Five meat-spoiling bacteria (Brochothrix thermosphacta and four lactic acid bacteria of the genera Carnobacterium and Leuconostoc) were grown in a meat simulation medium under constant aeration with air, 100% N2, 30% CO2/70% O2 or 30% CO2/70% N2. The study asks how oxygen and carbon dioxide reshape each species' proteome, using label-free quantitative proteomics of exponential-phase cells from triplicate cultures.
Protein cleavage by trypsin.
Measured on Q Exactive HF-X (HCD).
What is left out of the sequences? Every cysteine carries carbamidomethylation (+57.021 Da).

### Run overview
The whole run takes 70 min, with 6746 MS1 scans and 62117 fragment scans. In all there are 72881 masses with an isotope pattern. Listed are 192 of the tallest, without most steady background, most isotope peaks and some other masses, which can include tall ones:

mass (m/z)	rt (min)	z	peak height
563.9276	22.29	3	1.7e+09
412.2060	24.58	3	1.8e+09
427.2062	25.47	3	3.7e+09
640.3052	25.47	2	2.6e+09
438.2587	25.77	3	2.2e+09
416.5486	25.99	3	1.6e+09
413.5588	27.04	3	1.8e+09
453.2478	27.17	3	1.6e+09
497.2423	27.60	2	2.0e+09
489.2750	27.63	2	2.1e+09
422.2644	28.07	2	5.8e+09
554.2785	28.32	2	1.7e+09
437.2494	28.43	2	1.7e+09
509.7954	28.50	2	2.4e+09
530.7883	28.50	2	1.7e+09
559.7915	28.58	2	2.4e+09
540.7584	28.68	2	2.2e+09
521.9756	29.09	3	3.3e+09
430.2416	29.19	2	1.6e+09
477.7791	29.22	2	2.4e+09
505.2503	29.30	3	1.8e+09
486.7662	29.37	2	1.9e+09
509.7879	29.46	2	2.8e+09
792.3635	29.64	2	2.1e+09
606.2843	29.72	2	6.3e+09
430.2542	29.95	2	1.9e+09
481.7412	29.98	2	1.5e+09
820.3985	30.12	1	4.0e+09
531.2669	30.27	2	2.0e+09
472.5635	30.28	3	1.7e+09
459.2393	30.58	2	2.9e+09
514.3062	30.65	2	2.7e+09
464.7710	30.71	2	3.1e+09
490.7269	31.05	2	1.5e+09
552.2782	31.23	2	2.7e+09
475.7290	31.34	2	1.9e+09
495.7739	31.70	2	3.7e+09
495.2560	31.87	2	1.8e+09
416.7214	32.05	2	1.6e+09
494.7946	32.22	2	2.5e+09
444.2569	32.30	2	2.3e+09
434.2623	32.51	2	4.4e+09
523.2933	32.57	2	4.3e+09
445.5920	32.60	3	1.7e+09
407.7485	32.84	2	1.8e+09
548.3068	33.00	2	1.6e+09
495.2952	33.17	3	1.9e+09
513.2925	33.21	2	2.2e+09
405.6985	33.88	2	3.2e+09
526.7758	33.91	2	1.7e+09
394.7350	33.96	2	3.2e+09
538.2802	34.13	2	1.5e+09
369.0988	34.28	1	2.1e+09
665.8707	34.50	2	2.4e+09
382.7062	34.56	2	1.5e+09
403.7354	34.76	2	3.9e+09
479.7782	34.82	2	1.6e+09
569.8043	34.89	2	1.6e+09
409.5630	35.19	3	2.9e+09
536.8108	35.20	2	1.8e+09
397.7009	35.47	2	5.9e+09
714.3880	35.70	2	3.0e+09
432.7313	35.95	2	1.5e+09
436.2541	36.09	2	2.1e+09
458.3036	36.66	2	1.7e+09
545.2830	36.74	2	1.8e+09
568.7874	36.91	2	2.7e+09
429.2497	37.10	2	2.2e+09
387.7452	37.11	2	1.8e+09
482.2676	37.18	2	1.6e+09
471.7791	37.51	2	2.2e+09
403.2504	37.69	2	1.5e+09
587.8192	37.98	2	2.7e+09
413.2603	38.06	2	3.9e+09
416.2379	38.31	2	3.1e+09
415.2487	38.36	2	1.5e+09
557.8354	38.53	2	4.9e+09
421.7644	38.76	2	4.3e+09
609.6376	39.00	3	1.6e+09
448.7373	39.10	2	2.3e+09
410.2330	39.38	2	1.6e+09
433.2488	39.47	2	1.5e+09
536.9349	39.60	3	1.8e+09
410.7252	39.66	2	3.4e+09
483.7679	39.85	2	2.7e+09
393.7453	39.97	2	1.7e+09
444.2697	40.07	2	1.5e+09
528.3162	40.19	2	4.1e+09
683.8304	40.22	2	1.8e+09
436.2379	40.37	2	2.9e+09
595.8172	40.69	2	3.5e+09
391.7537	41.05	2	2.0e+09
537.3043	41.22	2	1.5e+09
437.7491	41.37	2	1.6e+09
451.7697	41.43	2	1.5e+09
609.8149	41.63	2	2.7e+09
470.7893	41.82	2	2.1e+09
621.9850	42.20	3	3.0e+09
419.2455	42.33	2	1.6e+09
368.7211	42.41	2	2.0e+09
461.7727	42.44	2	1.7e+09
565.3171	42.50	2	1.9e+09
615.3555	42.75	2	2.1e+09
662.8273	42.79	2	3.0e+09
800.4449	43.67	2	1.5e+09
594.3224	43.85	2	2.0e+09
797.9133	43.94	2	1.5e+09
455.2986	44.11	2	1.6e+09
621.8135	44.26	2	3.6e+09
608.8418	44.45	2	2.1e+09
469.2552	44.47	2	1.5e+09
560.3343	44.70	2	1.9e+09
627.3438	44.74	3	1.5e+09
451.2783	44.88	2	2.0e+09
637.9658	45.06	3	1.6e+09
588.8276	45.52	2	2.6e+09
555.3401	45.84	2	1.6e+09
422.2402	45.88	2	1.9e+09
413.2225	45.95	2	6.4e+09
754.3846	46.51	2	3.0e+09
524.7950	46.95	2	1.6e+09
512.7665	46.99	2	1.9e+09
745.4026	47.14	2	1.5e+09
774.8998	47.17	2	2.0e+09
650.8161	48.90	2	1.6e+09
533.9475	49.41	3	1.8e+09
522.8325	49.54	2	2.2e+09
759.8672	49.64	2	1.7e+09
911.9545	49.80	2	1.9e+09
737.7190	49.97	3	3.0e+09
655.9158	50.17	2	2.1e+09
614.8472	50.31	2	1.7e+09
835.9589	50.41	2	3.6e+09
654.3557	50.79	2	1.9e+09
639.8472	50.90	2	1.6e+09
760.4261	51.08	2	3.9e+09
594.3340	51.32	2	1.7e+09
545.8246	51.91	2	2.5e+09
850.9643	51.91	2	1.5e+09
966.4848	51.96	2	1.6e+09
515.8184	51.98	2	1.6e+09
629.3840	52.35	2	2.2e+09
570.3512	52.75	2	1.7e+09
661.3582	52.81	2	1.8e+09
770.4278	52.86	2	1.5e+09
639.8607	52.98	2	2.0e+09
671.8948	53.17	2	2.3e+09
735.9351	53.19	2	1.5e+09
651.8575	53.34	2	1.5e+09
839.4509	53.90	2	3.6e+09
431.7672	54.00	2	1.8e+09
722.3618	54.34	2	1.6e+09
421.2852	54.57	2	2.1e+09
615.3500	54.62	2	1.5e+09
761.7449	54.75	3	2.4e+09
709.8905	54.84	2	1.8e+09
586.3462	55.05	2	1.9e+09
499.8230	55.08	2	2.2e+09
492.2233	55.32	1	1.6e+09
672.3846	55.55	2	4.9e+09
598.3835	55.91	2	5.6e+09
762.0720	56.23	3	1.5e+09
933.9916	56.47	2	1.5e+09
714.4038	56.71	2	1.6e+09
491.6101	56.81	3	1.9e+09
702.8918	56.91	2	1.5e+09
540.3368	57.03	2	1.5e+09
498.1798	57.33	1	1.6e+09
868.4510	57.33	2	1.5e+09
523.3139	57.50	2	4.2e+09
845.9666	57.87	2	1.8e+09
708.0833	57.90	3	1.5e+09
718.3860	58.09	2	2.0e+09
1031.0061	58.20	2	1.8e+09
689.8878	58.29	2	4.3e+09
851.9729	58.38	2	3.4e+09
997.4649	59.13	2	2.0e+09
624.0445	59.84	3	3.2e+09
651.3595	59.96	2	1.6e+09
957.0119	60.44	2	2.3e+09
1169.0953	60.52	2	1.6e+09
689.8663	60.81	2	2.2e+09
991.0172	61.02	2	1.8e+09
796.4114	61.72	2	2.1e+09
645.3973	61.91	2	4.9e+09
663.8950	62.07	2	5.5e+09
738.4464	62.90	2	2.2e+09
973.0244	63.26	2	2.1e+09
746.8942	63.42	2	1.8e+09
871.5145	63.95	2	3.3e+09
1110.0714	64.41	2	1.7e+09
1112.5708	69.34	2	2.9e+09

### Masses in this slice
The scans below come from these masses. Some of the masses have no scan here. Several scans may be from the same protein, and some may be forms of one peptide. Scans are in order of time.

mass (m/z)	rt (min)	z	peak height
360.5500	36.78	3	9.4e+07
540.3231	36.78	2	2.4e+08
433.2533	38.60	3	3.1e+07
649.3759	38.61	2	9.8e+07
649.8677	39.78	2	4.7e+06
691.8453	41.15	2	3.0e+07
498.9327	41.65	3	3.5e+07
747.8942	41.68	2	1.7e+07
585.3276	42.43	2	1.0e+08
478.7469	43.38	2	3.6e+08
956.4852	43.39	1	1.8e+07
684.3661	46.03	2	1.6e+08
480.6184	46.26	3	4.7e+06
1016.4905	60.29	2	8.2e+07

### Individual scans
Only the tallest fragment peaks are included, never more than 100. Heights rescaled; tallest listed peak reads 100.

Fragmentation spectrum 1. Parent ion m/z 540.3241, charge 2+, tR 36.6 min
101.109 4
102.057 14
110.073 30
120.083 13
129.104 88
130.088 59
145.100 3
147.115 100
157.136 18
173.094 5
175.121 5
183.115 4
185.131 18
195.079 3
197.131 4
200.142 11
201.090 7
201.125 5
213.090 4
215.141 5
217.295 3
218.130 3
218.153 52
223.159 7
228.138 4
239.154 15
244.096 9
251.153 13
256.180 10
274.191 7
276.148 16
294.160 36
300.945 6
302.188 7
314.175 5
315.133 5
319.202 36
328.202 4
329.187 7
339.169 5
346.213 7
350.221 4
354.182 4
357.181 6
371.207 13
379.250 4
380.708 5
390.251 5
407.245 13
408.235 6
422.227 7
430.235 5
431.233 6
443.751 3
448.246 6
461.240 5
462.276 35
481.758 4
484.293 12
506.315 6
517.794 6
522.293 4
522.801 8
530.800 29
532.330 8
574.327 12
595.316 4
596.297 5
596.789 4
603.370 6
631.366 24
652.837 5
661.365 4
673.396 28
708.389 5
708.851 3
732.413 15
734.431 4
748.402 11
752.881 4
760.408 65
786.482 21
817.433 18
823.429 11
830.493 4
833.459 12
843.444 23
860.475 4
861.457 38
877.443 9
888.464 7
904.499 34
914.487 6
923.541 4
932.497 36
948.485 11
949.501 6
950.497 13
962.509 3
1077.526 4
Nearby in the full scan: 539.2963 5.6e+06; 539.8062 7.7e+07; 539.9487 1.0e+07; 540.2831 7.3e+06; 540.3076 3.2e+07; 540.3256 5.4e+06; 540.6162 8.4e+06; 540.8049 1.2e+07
Matched peaks:
- 147.115: y1
- 218.153: y2
- 346.213: y3
- 461.240: y4
- 574.327: y5
- 673.396: y6
- 786.482: y7
- 923.541: y8
- 462.276: y8++
- 294.160: b3
- 407.245: b4
- 506.315: b5
- 734.431: b7
- 130.088: y1-NH3
- 200.142: y2-H2O
- 201.125: y2-NH3
- 328.202: y3-H2O
- 329.187: y3-NH3
- 276.148: b3-H2O
- 129.104: a2
- 379.250: a4
- 223.159: internal-HL-CO
- 244.096: internal-DQ
- 251.153: internal-HL
- 315.133: internal-DQA
- 350.221: internal-VHL
- 357.181: internal-IDQ
- 101.109: immonium K
- 110.073: immonium H
Possible peptides:
* GVHLVIDQAK (prob. 99%)
From: Alpha-glycerophosphate oxidase (CKN69_02140, A0A7Z8D185)
Probably co-isolated: VRDLFETAK/2 at m/z 539.81, with b2 256.180, y3 319.202, b3 371.207, y4 448.246, b4 484.293, y5 595.316, b5 631.366, b6 760.408, y7 823.429, b7 861.457, b8 932.497

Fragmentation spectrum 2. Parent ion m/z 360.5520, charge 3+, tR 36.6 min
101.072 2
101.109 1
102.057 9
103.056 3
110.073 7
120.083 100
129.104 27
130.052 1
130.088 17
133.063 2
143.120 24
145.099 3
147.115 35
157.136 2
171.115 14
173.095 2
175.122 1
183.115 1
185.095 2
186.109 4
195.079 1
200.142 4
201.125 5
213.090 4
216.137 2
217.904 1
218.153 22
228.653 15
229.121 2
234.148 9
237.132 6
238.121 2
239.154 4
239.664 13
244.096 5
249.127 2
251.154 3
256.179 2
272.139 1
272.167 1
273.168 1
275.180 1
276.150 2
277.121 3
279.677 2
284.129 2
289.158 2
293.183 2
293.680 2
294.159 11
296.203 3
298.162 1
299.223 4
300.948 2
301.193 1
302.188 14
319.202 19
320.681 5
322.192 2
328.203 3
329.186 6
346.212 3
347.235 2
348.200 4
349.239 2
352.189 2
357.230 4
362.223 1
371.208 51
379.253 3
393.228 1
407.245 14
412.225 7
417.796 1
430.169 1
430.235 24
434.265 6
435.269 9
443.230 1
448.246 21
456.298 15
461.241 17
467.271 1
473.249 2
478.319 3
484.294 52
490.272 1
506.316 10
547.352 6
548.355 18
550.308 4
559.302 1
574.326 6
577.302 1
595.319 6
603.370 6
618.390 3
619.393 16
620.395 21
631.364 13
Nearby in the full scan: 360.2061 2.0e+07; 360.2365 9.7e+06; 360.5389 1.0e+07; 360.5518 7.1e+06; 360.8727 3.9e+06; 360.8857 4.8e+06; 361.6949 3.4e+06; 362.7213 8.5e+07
The same neutral mass as scan 1, at another charge and at about the same time. Shared peaks include scan 1's b3, b4, b5, y1, y2, y3, y4 and y5.
Matched peaks:
- 147.115: y1
- 218.153: y2
- 346.212: y3
- 461.241: y4
- 574.326: y5
- 294.159: b3
- 407.245: b4
- 506.316: b5
- 619.393: b6
- 467.271: b9++
- 130.088: y1-NH3
- 200.142: y2-H2O
- 201.125: y2-NH3
- 328.203: y3-H2O
- 329.186: y3-NH3
- 443.230: y4-H2O
- 276.150: b3-H2O
- 129.104: a2
- 478.319: a5
- 101.072: immonium Q
- 101.109: immonium K
- 110.073: immonium H
Possible peptides:
* GVHLVIDQAK (prob. 99%)
From: Alpha-glycerophosphate oxidase (CKN69_02140, A0A7Z8D185)

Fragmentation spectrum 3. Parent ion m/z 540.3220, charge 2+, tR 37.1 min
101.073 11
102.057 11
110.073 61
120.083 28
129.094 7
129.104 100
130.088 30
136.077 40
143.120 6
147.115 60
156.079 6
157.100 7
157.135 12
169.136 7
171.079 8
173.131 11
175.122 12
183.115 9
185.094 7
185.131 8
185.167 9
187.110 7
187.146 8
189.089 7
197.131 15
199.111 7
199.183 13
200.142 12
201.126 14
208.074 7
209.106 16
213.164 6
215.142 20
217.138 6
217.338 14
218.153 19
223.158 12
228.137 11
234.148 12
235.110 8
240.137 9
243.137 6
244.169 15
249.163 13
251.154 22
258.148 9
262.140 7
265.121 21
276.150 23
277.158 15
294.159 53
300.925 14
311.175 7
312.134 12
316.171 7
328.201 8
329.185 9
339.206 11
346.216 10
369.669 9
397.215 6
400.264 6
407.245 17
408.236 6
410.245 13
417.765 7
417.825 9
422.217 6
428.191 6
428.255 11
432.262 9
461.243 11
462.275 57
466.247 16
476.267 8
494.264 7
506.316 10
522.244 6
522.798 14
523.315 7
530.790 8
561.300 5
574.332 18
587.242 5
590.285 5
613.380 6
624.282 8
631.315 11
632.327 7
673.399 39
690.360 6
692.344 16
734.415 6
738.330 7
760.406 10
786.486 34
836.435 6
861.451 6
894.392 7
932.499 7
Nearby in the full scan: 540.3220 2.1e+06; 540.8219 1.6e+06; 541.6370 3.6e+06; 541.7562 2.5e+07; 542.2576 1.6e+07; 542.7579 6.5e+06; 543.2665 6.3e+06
The same precursor as scan 1 and at about the same time. The peaks in common include that scan's y1, y2, y3, y4, y5, y6, y7 and y8++.
Matched peaks:
- 147.115: y1
- 218.153: y2
- 346.216: y3
- 461.243: y4
- 574.332: y5
- 673.399: y6
- 786.486: y7
- 462.275: y8++
- 157.100: b2
- 294.159: b3
- 407.245: b4
- 506.316: b5
- 130.088: y1-NH3
- 200.142: y2-H2O
- 201.126: y2-NH3
- 329.185: y3-NH3
- 328.201: y6-H2O++
- 276.150: b3-H2O
- 129.104: a2
- 101.073: immonium Q
- 110.073: immonium H
Possible peptides:
* GVHLVIDQAK (prob. 99%)
From: Alpha-glycerophosphate oxidase (CKN69_02140, A0A7Z8D185)

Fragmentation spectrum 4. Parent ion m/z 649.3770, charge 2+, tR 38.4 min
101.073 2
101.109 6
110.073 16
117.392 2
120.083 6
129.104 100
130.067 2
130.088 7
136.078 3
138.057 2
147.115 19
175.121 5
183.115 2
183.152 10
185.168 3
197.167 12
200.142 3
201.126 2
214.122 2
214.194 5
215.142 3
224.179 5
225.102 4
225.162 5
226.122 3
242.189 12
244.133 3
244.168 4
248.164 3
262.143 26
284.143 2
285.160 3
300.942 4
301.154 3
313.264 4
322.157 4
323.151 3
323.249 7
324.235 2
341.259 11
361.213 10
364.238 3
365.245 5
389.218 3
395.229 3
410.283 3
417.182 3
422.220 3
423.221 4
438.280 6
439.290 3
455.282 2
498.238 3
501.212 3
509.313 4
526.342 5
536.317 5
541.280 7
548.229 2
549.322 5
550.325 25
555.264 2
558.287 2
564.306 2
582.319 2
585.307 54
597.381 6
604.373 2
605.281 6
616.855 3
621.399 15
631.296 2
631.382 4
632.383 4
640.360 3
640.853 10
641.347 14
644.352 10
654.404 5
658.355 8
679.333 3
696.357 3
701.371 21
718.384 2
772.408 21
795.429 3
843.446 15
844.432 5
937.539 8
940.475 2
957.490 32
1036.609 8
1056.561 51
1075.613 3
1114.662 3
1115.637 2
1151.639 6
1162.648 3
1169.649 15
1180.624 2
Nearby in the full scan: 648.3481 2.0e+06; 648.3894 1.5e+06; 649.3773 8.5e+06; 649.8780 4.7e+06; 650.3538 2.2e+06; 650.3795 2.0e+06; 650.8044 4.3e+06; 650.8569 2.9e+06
Matched peaks:
- 147.115: y1
- 262.143: y2
- 361.213: y3
- 644.352: y5
- 701.371: y6
- 772.408: y7
- 843.446: y8
- 957.490: y9
- 1056.561: y10
- 1169.649: y11
- 242.189: b2
- 341.259: b3
- 526.342: b5
- 597.381: b6
- 654.404: b7
- 937.539: b9
- 1036.609: b10
- 1151.639: b11
- 129.104: y1-H2O
- 130.088: y1-NH3
- 244.133: y2-H2O
- 224.179: b2-H2O
- 225.162: b2-NH3
- 323.249: b3-H2O
- 324.235: b3-NH3
- 438.280: b4-NH3
- 509.313: b5-NH3
- 101.109: a1
- 214.194: a2
- 313.264: a3
- 214.122: internal-VN
- 226.122: internal-AGP
- 284.143: internal-PW
- 285.160: internal-VNA
- 498.238: internal-PWVD
Possible peptides:
* KIVNAAGPWVDK (prob. 99%)
From: Alpha-glycerophosphate oxidase (CKN69_02140, A0A7Z8D185)

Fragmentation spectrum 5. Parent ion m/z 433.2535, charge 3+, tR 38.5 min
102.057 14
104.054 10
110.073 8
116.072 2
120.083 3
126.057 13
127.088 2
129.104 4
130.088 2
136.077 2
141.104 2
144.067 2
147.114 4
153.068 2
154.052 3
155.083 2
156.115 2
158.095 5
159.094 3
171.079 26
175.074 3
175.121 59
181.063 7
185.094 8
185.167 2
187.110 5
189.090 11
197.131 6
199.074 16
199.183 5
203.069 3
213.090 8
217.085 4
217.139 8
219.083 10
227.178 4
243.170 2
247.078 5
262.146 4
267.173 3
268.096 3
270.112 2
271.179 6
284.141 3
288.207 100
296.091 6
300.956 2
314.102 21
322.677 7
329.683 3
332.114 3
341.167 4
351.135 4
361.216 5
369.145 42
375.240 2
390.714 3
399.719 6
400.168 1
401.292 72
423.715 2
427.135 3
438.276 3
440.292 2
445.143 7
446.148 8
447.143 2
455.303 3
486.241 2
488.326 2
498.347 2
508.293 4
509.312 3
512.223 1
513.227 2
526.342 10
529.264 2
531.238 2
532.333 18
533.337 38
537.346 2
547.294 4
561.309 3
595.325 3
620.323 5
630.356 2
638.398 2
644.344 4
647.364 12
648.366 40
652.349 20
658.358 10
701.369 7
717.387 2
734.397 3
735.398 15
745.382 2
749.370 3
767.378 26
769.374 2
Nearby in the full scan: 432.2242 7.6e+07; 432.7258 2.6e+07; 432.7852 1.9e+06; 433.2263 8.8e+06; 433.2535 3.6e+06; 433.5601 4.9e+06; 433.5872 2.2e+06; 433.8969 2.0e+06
The same neutral mass as scan 4, at another charge and at about the same time. The peaks in common include scan 4's b5, y1, y2, y3, y5 and y6.
Matched peaks:
- 147.114: y1
- 262.146: y2
- 361.216: y3
- 547.294: y4
- 644.344: y5
- 322.677: y5++
- 701.369: y6
- 455.303: b4
- 526.342: b5
- 129.104: y1-H2O
- 130.088: y1-NH3
- 438.276: b4-NH3
- 509.312: b5-NH3
- 498.347: a5
- 159.094: immonium W
Possible peptides:
* KIVNAAGPWVDK (prob. 90%)
From: Alpha-glycerophosphate oxidase (CKN69_02140, A0A7Z8D185)
Probably co-isolated: ESDMILR/2 at m/z 432.22, with y1 175.121, b2 217.085, y2 288.207, b3 332.114, y3 401.292, y4 532.333, y5 647.364, y6 734.397

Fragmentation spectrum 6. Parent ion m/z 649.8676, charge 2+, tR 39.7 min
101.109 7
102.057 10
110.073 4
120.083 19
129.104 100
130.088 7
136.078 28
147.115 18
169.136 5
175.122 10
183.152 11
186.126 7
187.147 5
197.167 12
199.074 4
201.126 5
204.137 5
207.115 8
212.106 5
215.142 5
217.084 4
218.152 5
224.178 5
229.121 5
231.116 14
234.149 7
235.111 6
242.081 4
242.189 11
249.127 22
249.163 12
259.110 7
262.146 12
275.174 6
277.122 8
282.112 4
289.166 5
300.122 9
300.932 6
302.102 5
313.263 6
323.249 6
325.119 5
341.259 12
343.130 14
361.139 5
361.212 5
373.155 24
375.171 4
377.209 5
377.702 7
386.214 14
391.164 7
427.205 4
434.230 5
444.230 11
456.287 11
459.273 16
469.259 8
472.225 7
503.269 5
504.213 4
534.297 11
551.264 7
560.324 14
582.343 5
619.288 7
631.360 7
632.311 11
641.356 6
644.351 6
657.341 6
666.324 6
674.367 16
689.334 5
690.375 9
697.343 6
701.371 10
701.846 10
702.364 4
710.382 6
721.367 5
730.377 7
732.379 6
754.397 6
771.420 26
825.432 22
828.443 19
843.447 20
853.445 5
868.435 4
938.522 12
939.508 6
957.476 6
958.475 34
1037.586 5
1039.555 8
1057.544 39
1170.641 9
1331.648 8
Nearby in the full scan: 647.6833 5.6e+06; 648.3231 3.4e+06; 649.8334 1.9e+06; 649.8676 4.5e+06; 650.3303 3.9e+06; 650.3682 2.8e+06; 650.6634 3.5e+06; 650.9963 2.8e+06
Relative to scan 4, the neutral mass is about 0.98 Da heavier. Recurring here: that scan's b2, b3, y1, y2, y3, y5, y6 and y8. Shifted by that mass: scan 4's b9 to 938.522, b10 to 1037.586, y9 to 958.475, y10 to 1057.544, y11 to 1170.641.
Matched peaks:
- 147.115: y1
- 262.146: y2
- 361.212: y3
- 644.351: y5
- 701.371: y6
- 843.447: y8
- 958.475: y9
- 1057.544: y10
- 1170.641: y11
- 242.189: b2
- 341.259: b3
- 456.287: b4
- 938.522: b9
- 1037.586: b10
- 129.104: y1-H2O
- 130.088: y1-NH3
- 754.397: y7-H2O
- 377.702: y7-H2O++
- 825.432: y8-H2O
- 224.178: b2-H2O
- 323.249: b3-H2O
- 101.109: a1
- 313.263: a3
- 641.356: p-NH3++
Possible peptides:
* KIVN(+0.98)AAGPWVDK (prob. 99%)
From: Alpha-glycerophosphate oxidase (CKN69_02140, A0A7Z8D185)

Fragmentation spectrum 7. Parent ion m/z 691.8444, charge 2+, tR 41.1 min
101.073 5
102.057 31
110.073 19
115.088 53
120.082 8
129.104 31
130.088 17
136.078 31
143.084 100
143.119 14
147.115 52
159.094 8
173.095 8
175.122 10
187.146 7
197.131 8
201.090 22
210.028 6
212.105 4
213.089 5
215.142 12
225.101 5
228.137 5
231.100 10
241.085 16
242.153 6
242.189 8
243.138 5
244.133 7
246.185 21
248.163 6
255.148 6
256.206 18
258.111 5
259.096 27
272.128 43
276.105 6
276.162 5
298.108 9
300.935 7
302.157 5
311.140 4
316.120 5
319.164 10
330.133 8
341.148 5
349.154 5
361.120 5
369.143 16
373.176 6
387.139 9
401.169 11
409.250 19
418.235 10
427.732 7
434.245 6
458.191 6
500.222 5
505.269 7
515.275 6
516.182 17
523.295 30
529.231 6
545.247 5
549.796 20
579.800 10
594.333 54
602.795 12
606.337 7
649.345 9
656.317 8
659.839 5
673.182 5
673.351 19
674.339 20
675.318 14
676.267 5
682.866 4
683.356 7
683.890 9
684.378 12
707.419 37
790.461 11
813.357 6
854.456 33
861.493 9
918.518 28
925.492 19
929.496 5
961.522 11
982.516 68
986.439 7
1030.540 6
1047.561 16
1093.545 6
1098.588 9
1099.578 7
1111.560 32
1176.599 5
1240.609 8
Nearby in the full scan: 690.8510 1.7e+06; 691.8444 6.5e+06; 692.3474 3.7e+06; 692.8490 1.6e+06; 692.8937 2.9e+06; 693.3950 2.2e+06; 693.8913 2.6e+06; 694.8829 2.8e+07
Matched peaks:
- 147.115: y1
- 246.185: y2
- 409.250: y3
- 523.295: y4
- 594.333: y5
- 707.419: y6
- 854.456: y7
- 427.732: y7++
- 925.492: y8
- 982.516: y9
- 1111.560: y10
- 1240.609: y11
- 143.084: b2
- 272.128: b3
- 401.169: b4
- 458.191: b5
- 529.231: b6
- 676.267: b7
- 129.104: y1-H2O
- 130.088: y1-NH3
- 790.461: y7-CH4SO
- 861.493: y8-CH4SO
- 918.518: y9-CH4SO
- 1047.561: y10-CH4SO
- 1093.545: y10-H2O
- 1176.599: y11-CH4SO
- 115.088: a2
- 244.133: a3
- 373.176: a4
- 173.095: internal-AE-CO
- 201.090: internal-AE
- 231.100: internal-EE-CO
- 241.085: internal-EE-H2O
- 258.111: internal-EGA
- 259.096: internal-EE
- 276.105: internal-GAM(+15.99)
- 298.108: internal-EEG-H2O
- 316.120: internal-EEG
- 330.133: internal-AEE
- 349.154: internal-ANY
- 102.057: immonium E
- 136.078: immonium Y
Possible peptides:
* AAEEGAM(+15.99)IANYVK (prob. 99%)
From: Alpha-glycerophosphate oxidase (CKN69_02140, A0A7Z8D185)

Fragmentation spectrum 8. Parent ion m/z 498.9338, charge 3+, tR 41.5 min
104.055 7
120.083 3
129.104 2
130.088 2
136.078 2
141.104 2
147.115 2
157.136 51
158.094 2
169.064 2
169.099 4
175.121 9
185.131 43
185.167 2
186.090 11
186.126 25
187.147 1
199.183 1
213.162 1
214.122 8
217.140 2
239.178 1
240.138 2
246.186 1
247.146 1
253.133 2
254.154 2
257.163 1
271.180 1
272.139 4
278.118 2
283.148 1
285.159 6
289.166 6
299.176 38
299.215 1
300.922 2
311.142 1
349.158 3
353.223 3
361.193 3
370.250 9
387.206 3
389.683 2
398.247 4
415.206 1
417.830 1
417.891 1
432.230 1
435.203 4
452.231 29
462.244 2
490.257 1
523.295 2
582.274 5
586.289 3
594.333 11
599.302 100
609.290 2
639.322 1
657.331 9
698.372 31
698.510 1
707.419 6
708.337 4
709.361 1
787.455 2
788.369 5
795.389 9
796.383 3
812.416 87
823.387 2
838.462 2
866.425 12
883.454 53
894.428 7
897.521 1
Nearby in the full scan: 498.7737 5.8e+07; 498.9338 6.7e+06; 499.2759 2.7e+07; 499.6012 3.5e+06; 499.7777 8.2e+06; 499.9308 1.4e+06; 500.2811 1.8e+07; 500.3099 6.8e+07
Against scan 7, the neutral mass is about 112.11 Da heavier. Recurring here: scan 7's y1, y2, y4, y5 and y6. Moved by the same mass: scan 7's b7 to 788.369 (b8 here).
Matched peaks:
- 147.115: y1
- 246.186: y2
- 523.295: y4
- 594.333: y5
- 707.419: y6
- 838.462: y7
- 271.180: b3
- 586.289: b6
- 657.331: b7
- 788.369: b8
- 129.104: y1-H2O
- 130.088: y1-NH3
- 254.154: b3-NH3
- 639.322: b7-H2O
- 883.454: b9-H2O
- 104.055: immonium M
- 136.078: immonium Y
Possible peptides:
* KAAEEGAMIANYVK (prob. 90%)
From: Alpha-glycerophosphate oxidase (CKN69_02140, A0A7Z8D185)
Probably co-isolated: IANVFYNR/2 at m/z 498.77, with y1 175.121, b2 185.131, y2 289.166, b3 299.176, b4 398.247, y3 452.231, y4 599.302, y5 698.372, y6 812.416

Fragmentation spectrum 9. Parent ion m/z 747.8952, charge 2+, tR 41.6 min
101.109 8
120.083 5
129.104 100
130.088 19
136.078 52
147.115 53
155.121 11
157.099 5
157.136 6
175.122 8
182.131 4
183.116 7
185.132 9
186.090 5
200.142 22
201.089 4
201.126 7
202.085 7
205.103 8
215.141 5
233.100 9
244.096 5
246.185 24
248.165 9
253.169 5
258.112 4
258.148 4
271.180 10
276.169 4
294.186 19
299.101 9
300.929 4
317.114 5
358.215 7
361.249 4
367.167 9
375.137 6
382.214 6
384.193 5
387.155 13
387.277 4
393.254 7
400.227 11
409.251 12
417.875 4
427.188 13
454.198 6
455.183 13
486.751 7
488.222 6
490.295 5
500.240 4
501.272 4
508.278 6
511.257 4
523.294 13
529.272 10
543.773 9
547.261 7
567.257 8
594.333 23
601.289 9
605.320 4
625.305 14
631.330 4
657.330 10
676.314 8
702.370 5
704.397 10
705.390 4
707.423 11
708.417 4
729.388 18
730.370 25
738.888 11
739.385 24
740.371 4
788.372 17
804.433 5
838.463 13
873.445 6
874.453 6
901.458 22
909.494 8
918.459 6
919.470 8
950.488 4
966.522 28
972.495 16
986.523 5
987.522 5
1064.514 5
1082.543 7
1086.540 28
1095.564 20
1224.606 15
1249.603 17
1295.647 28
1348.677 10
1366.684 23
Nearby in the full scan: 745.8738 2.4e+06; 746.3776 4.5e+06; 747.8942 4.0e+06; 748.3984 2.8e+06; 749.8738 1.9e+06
The same neutral mass as scan 8, at another charge and at about the same time. Shared peaks include that scan's b7, b8, y1, y2, y4, y5, y6 and y7.
Matched peaks:
- 147.115: y1
- 246.185: y2
- 409.251: y3
- 523.294: y4
- 594.333: y5
- 707.423: y6
- 838.463: y7
- 909.494: y8
- 966.522: y9
- 1095.564: y10
- 1224.606: y11
- 1295.647: y12
- 1366.684: y13
- 200.142: b2
- 271.180: b3
- 400.227: b4
- 529.272: b5
- 657.330: b7
- 788.372: b8
- 901.458: b9
- 972.495: b10
- 486.751: b10++
- 1086.540: b11
- 543.773: b11++
- 1249.603: b12
- 625.305: b12++
- 1348.677: b13
- 129.104: y1-H2O
- 130.088: y1-NH3
- 182.131: b2-H2O
- 183.116: b2-NH3
- 253.169: b3-H2O
- 382.214: b4-H2O
- 511.257: b5-H2O
- 101.109: a1
- 501.272: a5
- 738.888: p-H2O++
- 739.385: p-NH3++
- 157.136: internal-IA-CO
- 185.132: internal-IA
- 186.090: internal-AN
- 201.089: internal-AE
- 258.112: internal-EGA
- 387.155: internal-AEEG
- 136.078: immonium Y
Possible peptides:
* KAAEEGAMIANYVK (prob. 99%)
From: Alpha-glycerophosphate oxidase (CKN69_02140, A0A7Z8D185)

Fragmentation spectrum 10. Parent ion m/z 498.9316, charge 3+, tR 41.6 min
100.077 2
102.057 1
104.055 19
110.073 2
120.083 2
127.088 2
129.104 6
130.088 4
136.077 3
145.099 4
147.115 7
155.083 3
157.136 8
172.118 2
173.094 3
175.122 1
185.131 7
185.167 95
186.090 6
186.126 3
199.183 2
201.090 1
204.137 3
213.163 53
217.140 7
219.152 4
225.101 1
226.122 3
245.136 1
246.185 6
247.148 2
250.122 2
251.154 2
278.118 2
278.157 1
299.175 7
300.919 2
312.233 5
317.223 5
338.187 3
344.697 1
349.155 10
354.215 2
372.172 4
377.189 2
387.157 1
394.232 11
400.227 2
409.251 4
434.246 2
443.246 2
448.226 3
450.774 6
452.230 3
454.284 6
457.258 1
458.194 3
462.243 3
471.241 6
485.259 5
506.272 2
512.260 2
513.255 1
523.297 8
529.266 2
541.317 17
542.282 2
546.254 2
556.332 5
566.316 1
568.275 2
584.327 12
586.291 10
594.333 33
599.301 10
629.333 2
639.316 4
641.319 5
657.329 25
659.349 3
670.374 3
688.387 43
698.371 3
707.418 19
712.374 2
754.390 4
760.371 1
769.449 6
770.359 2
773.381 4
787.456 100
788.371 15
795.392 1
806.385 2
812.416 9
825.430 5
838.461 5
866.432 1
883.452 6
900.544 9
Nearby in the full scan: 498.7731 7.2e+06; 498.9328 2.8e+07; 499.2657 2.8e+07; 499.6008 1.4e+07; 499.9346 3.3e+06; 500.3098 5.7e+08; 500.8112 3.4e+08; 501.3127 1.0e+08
The same neutral mass as scan 9, in a different charge state and at about the same time. Recurring here: scan 9's b8, y1, y2, y3, y4, y5, y6 and y7.
Matched peaks:
- 147.115: y1
- 246.185: y2
- 409.251: y3
- 523.297: y4
- 594.333: y5
- 707.418: y6
- 354.215: y6++
- 838.461: y7
- 400.227: b4
- 529.266: b5
- 586.291: b6
- 657.329: b7
- 788.371: b8
- 129.104: y1-H2O
- 130.088: y1-NH3
- 506.272: y4-NH3
- 127.088: b3-H2O++
- 568.275: b6-H2O
- 639.316: b7-H2O
- 770.359: b8-H2O
- 883.452: b9-H2O
- 629.333: a7
- 760.371: a8
- 349.155: internal-ANY
- 377.189: internal-NYV
- 387.157: internal-AEEG
- 448.226: internal-ANYV
- 462.243: internal-IANY
- 102.057: immonium E
- 104.055: immonium M
- 136.077: immonium Y
Possible peptides:
* KAAEEGAMIANYVK (prob. 99%)
From: Alpha-glycerophosphate oxidase (CKN69_02140, A0A7Z8D185)
Probably co-isolated: IANVFYNR/2 at m/z 498.77, with y1 175.122, b2 185.131, b3 299.175, y3 452.230, y4 599.301, y5 698.371, y6 812.416

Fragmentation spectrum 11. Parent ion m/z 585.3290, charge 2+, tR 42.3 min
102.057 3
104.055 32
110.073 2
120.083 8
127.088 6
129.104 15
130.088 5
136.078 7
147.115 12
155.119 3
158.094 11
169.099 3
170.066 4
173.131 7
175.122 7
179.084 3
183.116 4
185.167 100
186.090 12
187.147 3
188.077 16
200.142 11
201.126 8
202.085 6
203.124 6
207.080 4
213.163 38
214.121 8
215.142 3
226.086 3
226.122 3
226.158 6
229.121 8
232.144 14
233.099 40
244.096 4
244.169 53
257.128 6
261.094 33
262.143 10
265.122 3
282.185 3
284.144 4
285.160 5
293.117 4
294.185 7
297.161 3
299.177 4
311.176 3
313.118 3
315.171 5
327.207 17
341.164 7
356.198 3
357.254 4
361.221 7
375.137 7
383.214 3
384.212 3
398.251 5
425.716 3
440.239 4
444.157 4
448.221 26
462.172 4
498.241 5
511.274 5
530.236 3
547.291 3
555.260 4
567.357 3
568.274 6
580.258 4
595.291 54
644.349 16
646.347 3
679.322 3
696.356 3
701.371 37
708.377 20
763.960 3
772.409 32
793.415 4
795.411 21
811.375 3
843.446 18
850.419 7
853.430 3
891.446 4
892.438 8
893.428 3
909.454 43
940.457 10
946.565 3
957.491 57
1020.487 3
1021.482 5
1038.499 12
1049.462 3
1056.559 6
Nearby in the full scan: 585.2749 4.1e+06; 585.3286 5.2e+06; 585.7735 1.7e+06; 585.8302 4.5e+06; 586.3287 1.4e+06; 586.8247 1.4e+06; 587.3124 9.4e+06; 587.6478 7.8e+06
Relative to scan 5, the neutral mass is about 128.10 Da lighter. The peaks in common include that scan's y1, y2, y4, y5 and y6. Moved by the same mass: that scan's b4 to 327.207 (b3 here).
Matched peaks:
- 147.115: y1
- 262.143: y2
- 547.291: y4
- 644.349: y5
- 701.371: y6
- 772.409: y7
- 843.446: y8
- 957.491: y9
- 1056.559: y10
- 213.163: b2
- 327.207: b3
- 129.104: y1-H2O
- 130.088: y1-NH3
- 940.457: y9-NH3
- 185.167: a2
- 226.122: internal-AGP
- 257.128: internal-NAA
- 285.160: internal-VNA
- 297.161: internal-AAGP
- 341.164: internal-GPW
- 356.198: internal-VNAA
- 383.214: internal-PWV
- 498.241: internal-PWVD
Possible peptides:
* IVNAAGPWVDK (prob. 98%)
From: Alpha-glycerophosphate oxidase (CKN69_02140, A0A7Z8D185)

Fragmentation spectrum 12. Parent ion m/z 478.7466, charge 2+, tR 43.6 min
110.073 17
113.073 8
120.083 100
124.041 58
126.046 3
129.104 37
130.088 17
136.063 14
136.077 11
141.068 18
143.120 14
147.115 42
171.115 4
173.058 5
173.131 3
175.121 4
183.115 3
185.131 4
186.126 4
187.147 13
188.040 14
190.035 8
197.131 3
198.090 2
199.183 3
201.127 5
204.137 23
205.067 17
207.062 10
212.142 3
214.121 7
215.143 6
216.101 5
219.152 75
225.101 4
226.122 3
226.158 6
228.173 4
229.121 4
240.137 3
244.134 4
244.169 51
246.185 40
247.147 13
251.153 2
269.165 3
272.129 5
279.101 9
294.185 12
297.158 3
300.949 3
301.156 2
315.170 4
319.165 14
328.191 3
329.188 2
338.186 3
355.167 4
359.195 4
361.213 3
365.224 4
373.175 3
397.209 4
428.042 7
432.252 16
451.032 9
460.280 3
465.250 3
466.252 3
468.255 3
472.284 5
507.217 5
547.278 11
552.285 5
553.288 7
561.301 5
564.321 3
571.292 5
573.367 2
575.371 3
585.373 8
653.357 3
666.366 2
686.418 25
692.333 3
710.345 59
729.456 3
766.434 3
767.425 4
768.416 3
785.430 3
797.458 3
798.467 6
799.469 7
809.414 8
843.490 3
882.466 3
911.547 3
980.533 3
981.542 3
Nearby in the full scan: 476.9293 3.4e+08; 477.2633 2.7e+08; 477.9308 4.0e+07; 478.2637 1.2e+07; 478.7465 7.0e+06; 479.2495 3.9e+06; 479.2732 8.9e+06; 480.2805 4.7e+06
Matched peaks:
- 147.115: y1
- 204.137: y2
- 319.165: y3
- 432.252: y4
- 547.278: y5
- 710.345: y6
- 809.414: y7
- 247.147: b2
- 129.104: y1-H2O
- 130.088: y1-NH3
- 186.126: y2-H2O
- 301.156: y3-H2O
- 692.333: y6-H2O
- 219.152: a2
- 507.217: internal-YDLD
- 120.083: immonium F
- 136.077: immonium Y
Possible peptides:
* FVYDLDGK (prob. 99%)
From: Alpha-glycerophosphate oxidase (CKN69_02140, A0A7Z8D185)

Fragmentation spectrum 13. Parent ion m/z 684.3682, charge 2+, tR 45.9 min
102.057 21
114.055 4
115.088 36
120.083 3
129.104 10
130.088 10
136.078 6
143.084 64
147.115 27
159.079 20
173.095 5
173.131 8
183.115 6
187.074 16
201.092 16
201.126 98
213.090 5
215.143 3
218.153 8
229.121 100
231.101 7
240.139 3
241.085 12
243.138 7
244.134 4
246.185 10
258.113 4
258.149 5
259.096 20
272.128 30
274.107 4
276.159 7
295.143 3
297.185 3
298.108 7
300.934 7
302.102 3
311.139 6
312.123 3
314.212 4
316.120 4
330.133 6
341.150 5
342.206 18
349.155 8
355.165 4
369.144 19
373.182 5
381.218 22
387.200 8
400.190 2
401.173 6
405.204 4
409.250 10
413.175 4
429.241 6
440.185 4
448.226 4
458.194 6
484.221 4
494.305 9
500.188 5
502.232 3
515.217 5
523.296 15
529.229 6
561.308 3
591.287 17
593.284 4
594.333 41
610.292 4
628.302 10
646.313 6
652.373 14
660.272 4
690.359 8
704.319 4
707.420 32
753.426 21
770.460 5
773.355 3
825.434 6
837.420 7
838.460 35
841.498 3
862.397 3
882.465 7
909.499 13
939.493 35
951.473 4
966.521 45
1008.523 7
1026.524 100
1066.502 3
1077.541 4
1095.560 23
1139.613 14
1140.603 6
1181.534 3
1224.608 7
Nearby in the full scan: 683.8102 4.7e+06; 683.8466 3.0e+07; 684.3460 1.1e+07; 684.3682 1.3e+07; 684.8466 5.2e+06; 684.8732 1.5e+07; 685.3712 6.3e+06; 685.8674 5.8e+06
Matched peaks:
- 147.115: y1
- 218.153: y2
- 381.218: y3
- 494.305: y4
- 652.373: y6
- 753.426: y7
- 882.465: y8
- 939.493: y9
- 1026.524: y10
- 1139.613: y11
- 229.121: b2
- 342.206: b3
- 429.241: b4
- 129.104: y1-H2O
- 130.088: y1-NH3
- 1008.523: y10-H2O
- 561.308: y11-H2O++
- 201.126: a2
- 314.212: a3
- 240.139: internal-ISG-H2O
- 258.149: internal-ISG
- 274.107: internal-SGE
- 102.057: immonium E
- 136.078: immonium Y
Possible peptides:
* DLISGETGTIYAK (prob. 99%)
From: Alpha-glycerophosphate oxidase (CKN69_02140, A0A7Z8D185)
Probably co-isolated: AAEEGAMIANYVK/2 at m/z 683.85, with b2 143.084, y2 246.185, b3 272.128, b4 401.173, y3 409.250, b5 458.194, y4 523.296, b6 529.229, y5 594.333, b7 660.272, y6 707.420, y7 838.460, y8 909.499, y9 966.521, y10 1095.560, y11 1224.608

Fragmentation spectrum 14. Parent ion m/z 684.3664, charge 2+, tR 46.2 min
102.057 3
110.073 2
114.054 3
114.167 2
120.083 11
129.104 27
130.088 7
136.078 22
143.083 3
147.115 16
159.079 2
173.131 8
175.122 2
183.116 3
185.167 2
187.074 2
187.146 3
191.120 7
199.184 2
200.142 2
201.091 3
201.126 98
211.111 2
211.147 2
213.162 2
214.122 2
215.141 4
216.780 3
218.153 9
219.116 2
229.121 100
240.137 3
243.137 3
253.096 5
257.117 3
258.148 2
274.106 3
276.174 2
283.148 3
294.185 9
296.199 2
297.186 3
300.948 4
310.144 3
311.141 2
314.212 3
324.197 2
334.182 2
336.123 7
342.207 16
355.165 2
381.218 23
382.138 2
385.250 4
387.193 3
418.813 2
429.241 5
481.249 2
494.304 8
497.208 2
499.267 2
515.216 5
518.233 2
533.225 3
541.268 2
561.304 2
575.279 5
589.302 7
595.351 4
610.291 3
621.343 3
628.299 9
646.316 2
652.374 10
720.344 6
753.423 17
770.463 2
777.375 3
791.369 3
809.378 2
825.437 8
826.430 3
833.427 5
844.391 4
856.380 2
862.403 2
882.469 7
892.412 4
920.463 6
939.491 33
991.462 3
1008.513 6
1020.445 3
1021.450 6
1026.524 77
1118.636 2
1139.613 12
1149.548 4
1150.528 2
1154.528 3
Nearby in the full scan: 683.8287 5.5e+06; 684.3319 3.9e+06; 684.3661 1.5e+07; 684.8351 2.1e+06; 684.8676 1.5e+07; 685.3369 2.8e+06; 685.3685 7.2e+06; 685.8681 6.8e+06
The same precursor as scan 13 and at about the same time. Recurring here: scan 13's y3, y4, y6, y7, y8, y9, y10 and y11.
Matched peaks:
- 147.115: y1
- 218.153: y2
- 381.218: y3
- 494.304: y4
- 595.351: y5
- 652.374: y6
- 753.423: y7
- 882.469: y8
- 939.491: y9
- 1026.524: y10
- 1139.613: y11
- 229.121: b2
- 342.207: b3
- 429.241: b4
- 129.104: y1-H2O
- 130.088: y1-NH3
- 200.142: y2-H2O
- 1008.513: y10-H2O
- 561.304: y11-H2O++
- 211.111: b2-H2O
- 324.197: b3-H2O
- 201.126: a2
- 314.212: a3
- 159.079: internal-TG
- 187.074: internal-GE
- 187.146: internal-TI-CO
- 215.141: internal-TI
- 240.137: internal-ISG-H2O
- 258.148: internal-ISG
- 274.106: internal-SGE
- 387.193: internal-ISGE
- 102.057: immonium E
- 136.078: immonium Y
Possible peptides:
* DLISGETGTIYAK (prob. 99%)
From: Alpha-glycerophosphate oxidase (CKN69_02140, A0A7Z8D185)

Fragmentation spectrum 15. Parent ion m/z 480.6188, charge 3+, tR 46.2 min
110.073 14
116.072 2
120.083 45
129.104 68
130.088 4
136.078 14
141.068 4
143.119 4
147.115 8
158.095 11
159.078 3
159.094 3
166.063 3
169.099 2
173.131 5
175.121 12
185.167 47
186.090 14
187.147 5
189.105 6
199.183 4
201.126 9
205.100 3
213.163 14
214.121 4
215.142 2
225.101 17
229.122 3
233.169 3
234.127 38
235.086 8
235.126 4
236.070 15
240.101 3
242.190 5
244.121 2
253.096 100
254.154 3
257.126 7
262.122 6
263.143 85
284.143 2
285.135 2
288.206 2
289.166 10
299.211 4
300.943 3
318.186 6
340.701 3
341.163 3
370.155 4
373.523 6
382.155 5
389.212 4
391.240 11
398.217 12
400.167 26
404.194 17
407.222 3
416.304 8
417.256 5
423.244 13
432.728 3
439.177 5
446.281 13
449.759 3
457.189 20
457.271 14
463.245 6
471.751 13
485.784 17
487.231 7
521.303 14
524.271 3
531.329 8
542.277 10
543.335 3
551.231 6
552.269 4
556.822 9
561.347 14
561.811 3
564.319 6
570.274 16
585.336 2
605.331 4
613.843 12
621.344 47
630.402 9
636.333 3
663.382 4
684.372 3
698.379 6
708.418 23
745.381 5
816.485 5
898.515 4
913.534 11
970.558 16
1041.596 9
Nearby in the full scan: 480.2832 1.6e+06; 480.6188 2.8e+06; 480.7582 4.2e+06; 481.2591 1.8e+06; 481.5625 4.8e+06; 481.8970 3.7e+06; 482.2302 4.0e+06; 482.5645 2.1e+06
Matched peaks:
- 175.121: y1
- 288.206: y2
- 416.304: y3
- 531.329: y4
- 630.402: y5
- 816.485: y6
- 913.534: y7
- 457.271: y7++
- 970.558: y8
- 485.784: y8++
- 1041.596: y9
- 521.303: y9++
- 556.822: y10++
- 613.843: y11++
- 663.382: y12++
- 213.163: b2
- 158.095: y1-NH3
- 605.331: y11-NH3++
- 185.167: a2
- 299.211: a3
- 257.126: internal-NAA
- 341.163: internal-GPW
- 159.094: immonium W
Possible peptides:
* IVNAAGPWVDKLR with an M+1 precursor (prob. 99%)
From: Alpha-glycerophosphate oxidase (CKN69_02140, A0A7Z8D185)

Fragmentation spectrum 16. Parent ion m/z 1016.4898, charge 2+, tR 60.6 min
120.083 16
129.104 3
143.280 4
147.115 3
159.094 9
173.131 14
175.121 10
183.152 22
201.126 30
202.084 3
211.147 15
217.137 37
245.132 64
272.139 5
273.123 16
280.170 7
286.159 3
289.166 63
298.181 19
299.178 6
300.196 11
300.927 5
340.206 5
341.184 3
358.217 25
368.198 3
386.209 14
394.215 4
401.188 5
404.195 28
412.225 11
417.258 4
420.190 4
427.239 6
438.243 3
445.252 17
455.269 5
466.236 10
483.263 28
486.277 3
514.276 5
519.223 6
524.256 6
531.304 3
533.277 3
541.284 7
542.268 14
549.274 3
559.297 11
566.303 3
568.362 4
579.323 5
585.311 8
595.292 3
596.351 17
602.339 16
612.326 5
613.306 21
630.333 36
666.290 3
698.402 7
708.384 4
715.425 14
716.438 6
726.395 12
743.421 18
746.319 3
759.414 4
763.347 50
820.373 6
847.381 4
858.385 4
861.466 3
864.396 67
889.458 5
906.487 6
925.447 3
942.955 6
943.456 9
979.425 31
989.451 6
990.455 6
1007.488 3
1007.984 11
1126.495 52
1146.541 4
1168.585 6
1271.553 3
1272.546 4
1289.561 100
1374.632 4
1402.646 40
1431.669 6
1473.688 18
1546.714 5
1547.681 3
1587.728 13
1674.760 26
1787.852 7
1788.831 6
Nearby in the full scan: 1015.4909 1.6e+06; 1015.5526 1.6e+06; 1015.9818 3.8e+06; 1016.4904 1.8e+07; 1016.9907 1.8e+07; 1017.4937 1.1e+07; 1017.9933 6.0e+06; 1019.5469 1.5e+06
Matched peaks:
- 175.121: y1
- 289.166: y2
- 404.195: y3
- 519.223: y4
- 666.290: y5
- 763.347: y6
- 864.396: y7
- 979.425: y8
- 1126.495: y9
- 1289.561: y10
- 1402.646: y11
- 1473.688: y12
- 1587.728: y13
- 1674.760: y14
- 1787.852: y15
- 942.955: y16++
- 245.132: b2
- 358.217: b3
- 445.252: b4
- 559.297: b5
- 630.333: b6
- 743.421: b7
- 906.487: b8
- 1168.585: b10
- 272.139: y2-NH3
- 746.319: y6-NH3
- 1271.553: y10-H2O
- 1272.546: y10-NH3
- 340.206: b3-H2O
- 427.239: b4-H2O
- 541.284: b5-H2O
- 542.268: b5-NH3
- 612.326: b6-H2O
- 613.306: b6-NH3
- 726.395: b7-NH3
- 889.458: b8-NH3
- 217.137: a2
- 417.258: a4
- 602.339: a6
- 715.425: a7
- 1007.488: p-H2O++
- 1007.984: p-NH3++
- 173.131: internal-IS-CO
- 183.152: internal-PI-CO
- 201.126: internal-IS
- 202.084: internal-SN
- 211.147: internal-PI
- 273.123: internal-SNA
- 280.170: internal-PIS-H2O
- 298.181: internal-PIS
- 386.209: internal-ISNA
- 412.225: internal-PISN
- 483.263: internal-PISNA
- 596.351: internal-PISNAI
- 120.083: immonium F
- 943.456: y16++ iso1
Possible peptides:
* FPISNAIYFDTPFDDNR (prob. 99%)
From: Alpha-glycerophosphate oxidase (CKN69_02140, A0A7Z8D185)

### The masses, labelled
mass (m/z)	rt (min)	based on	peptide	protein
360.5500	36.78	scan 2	GVHLVIDQAK	Alpha-glycerophosphate oxidase (A0A7Z8D185)
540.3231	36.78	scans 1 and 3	GVHLVIDQAK	Alpha-glycerophosphate oxidase (A0A7Z8D185)
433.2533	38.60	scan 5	KIVNAAGPWVDK	Alpha-glycerophosphate oxidase (A0A7Z8D185)
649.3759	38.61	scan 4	KIVNAAGPWVDK	Alpha-glycerophosphate oxidase (A0A7Z8D185)
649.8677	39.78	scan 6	KIVN(+0.98)AAGPWVDK	Alpha-glycerophosphate oxidase (A0A7Z8D185)
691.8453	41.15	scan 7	AAEEGAM(+15.99)IANYVK	Alpha-glycerophosphate oxidase (A0A7Z8D185)
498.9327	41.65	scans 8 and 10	KAAEEGAMIANYVK	Alpha-glycerophosphate oxidase (A0A7Z8D185)
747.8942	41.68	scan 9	KAAEEGAMIANYVK	Alpha-glycerophosphate oxidase (A0A7Z8D185)
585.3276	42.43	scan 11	IVNAAGPWVDK	Alpha-glycerophosphate oxidase (A0A7Z8D185)
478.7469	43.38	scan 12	FVYDLDGK	Alpha-glycerophosphate oxidase (A0A7Z8D185)
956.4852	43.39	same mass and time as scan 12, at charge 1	FVYDLDGK	Alpha-glycerophosphate oxidase (A0A7Z8D185)
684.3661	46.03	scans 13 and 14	DLISGETGTIYAK	Alpha-glycerophosphate oxidase (A0A7Z8D185)
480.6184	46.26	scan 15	IVNAAGPWVDKLR with an M+1 precursor	Alpha-glycerophosphate oxidase (A0A7Z8D185)
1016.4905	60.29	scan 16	FPISNAIYFDTPFDDNR	Alpha-glycerophosphate oxidase (A0A7Z8D185)

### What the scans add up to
- Scans 1, 2, 3, 4, 5, 6, 7, 8, 9, 10, 11, 12, 13, 14, 15 and 16: 9 peptides of Alpha-glycerophosphate oxidase (CKN69_02140, A0A7Z8D185). These scans cover residues 181-194, 198-205, 213-239 and 255-281 of its 551 residues.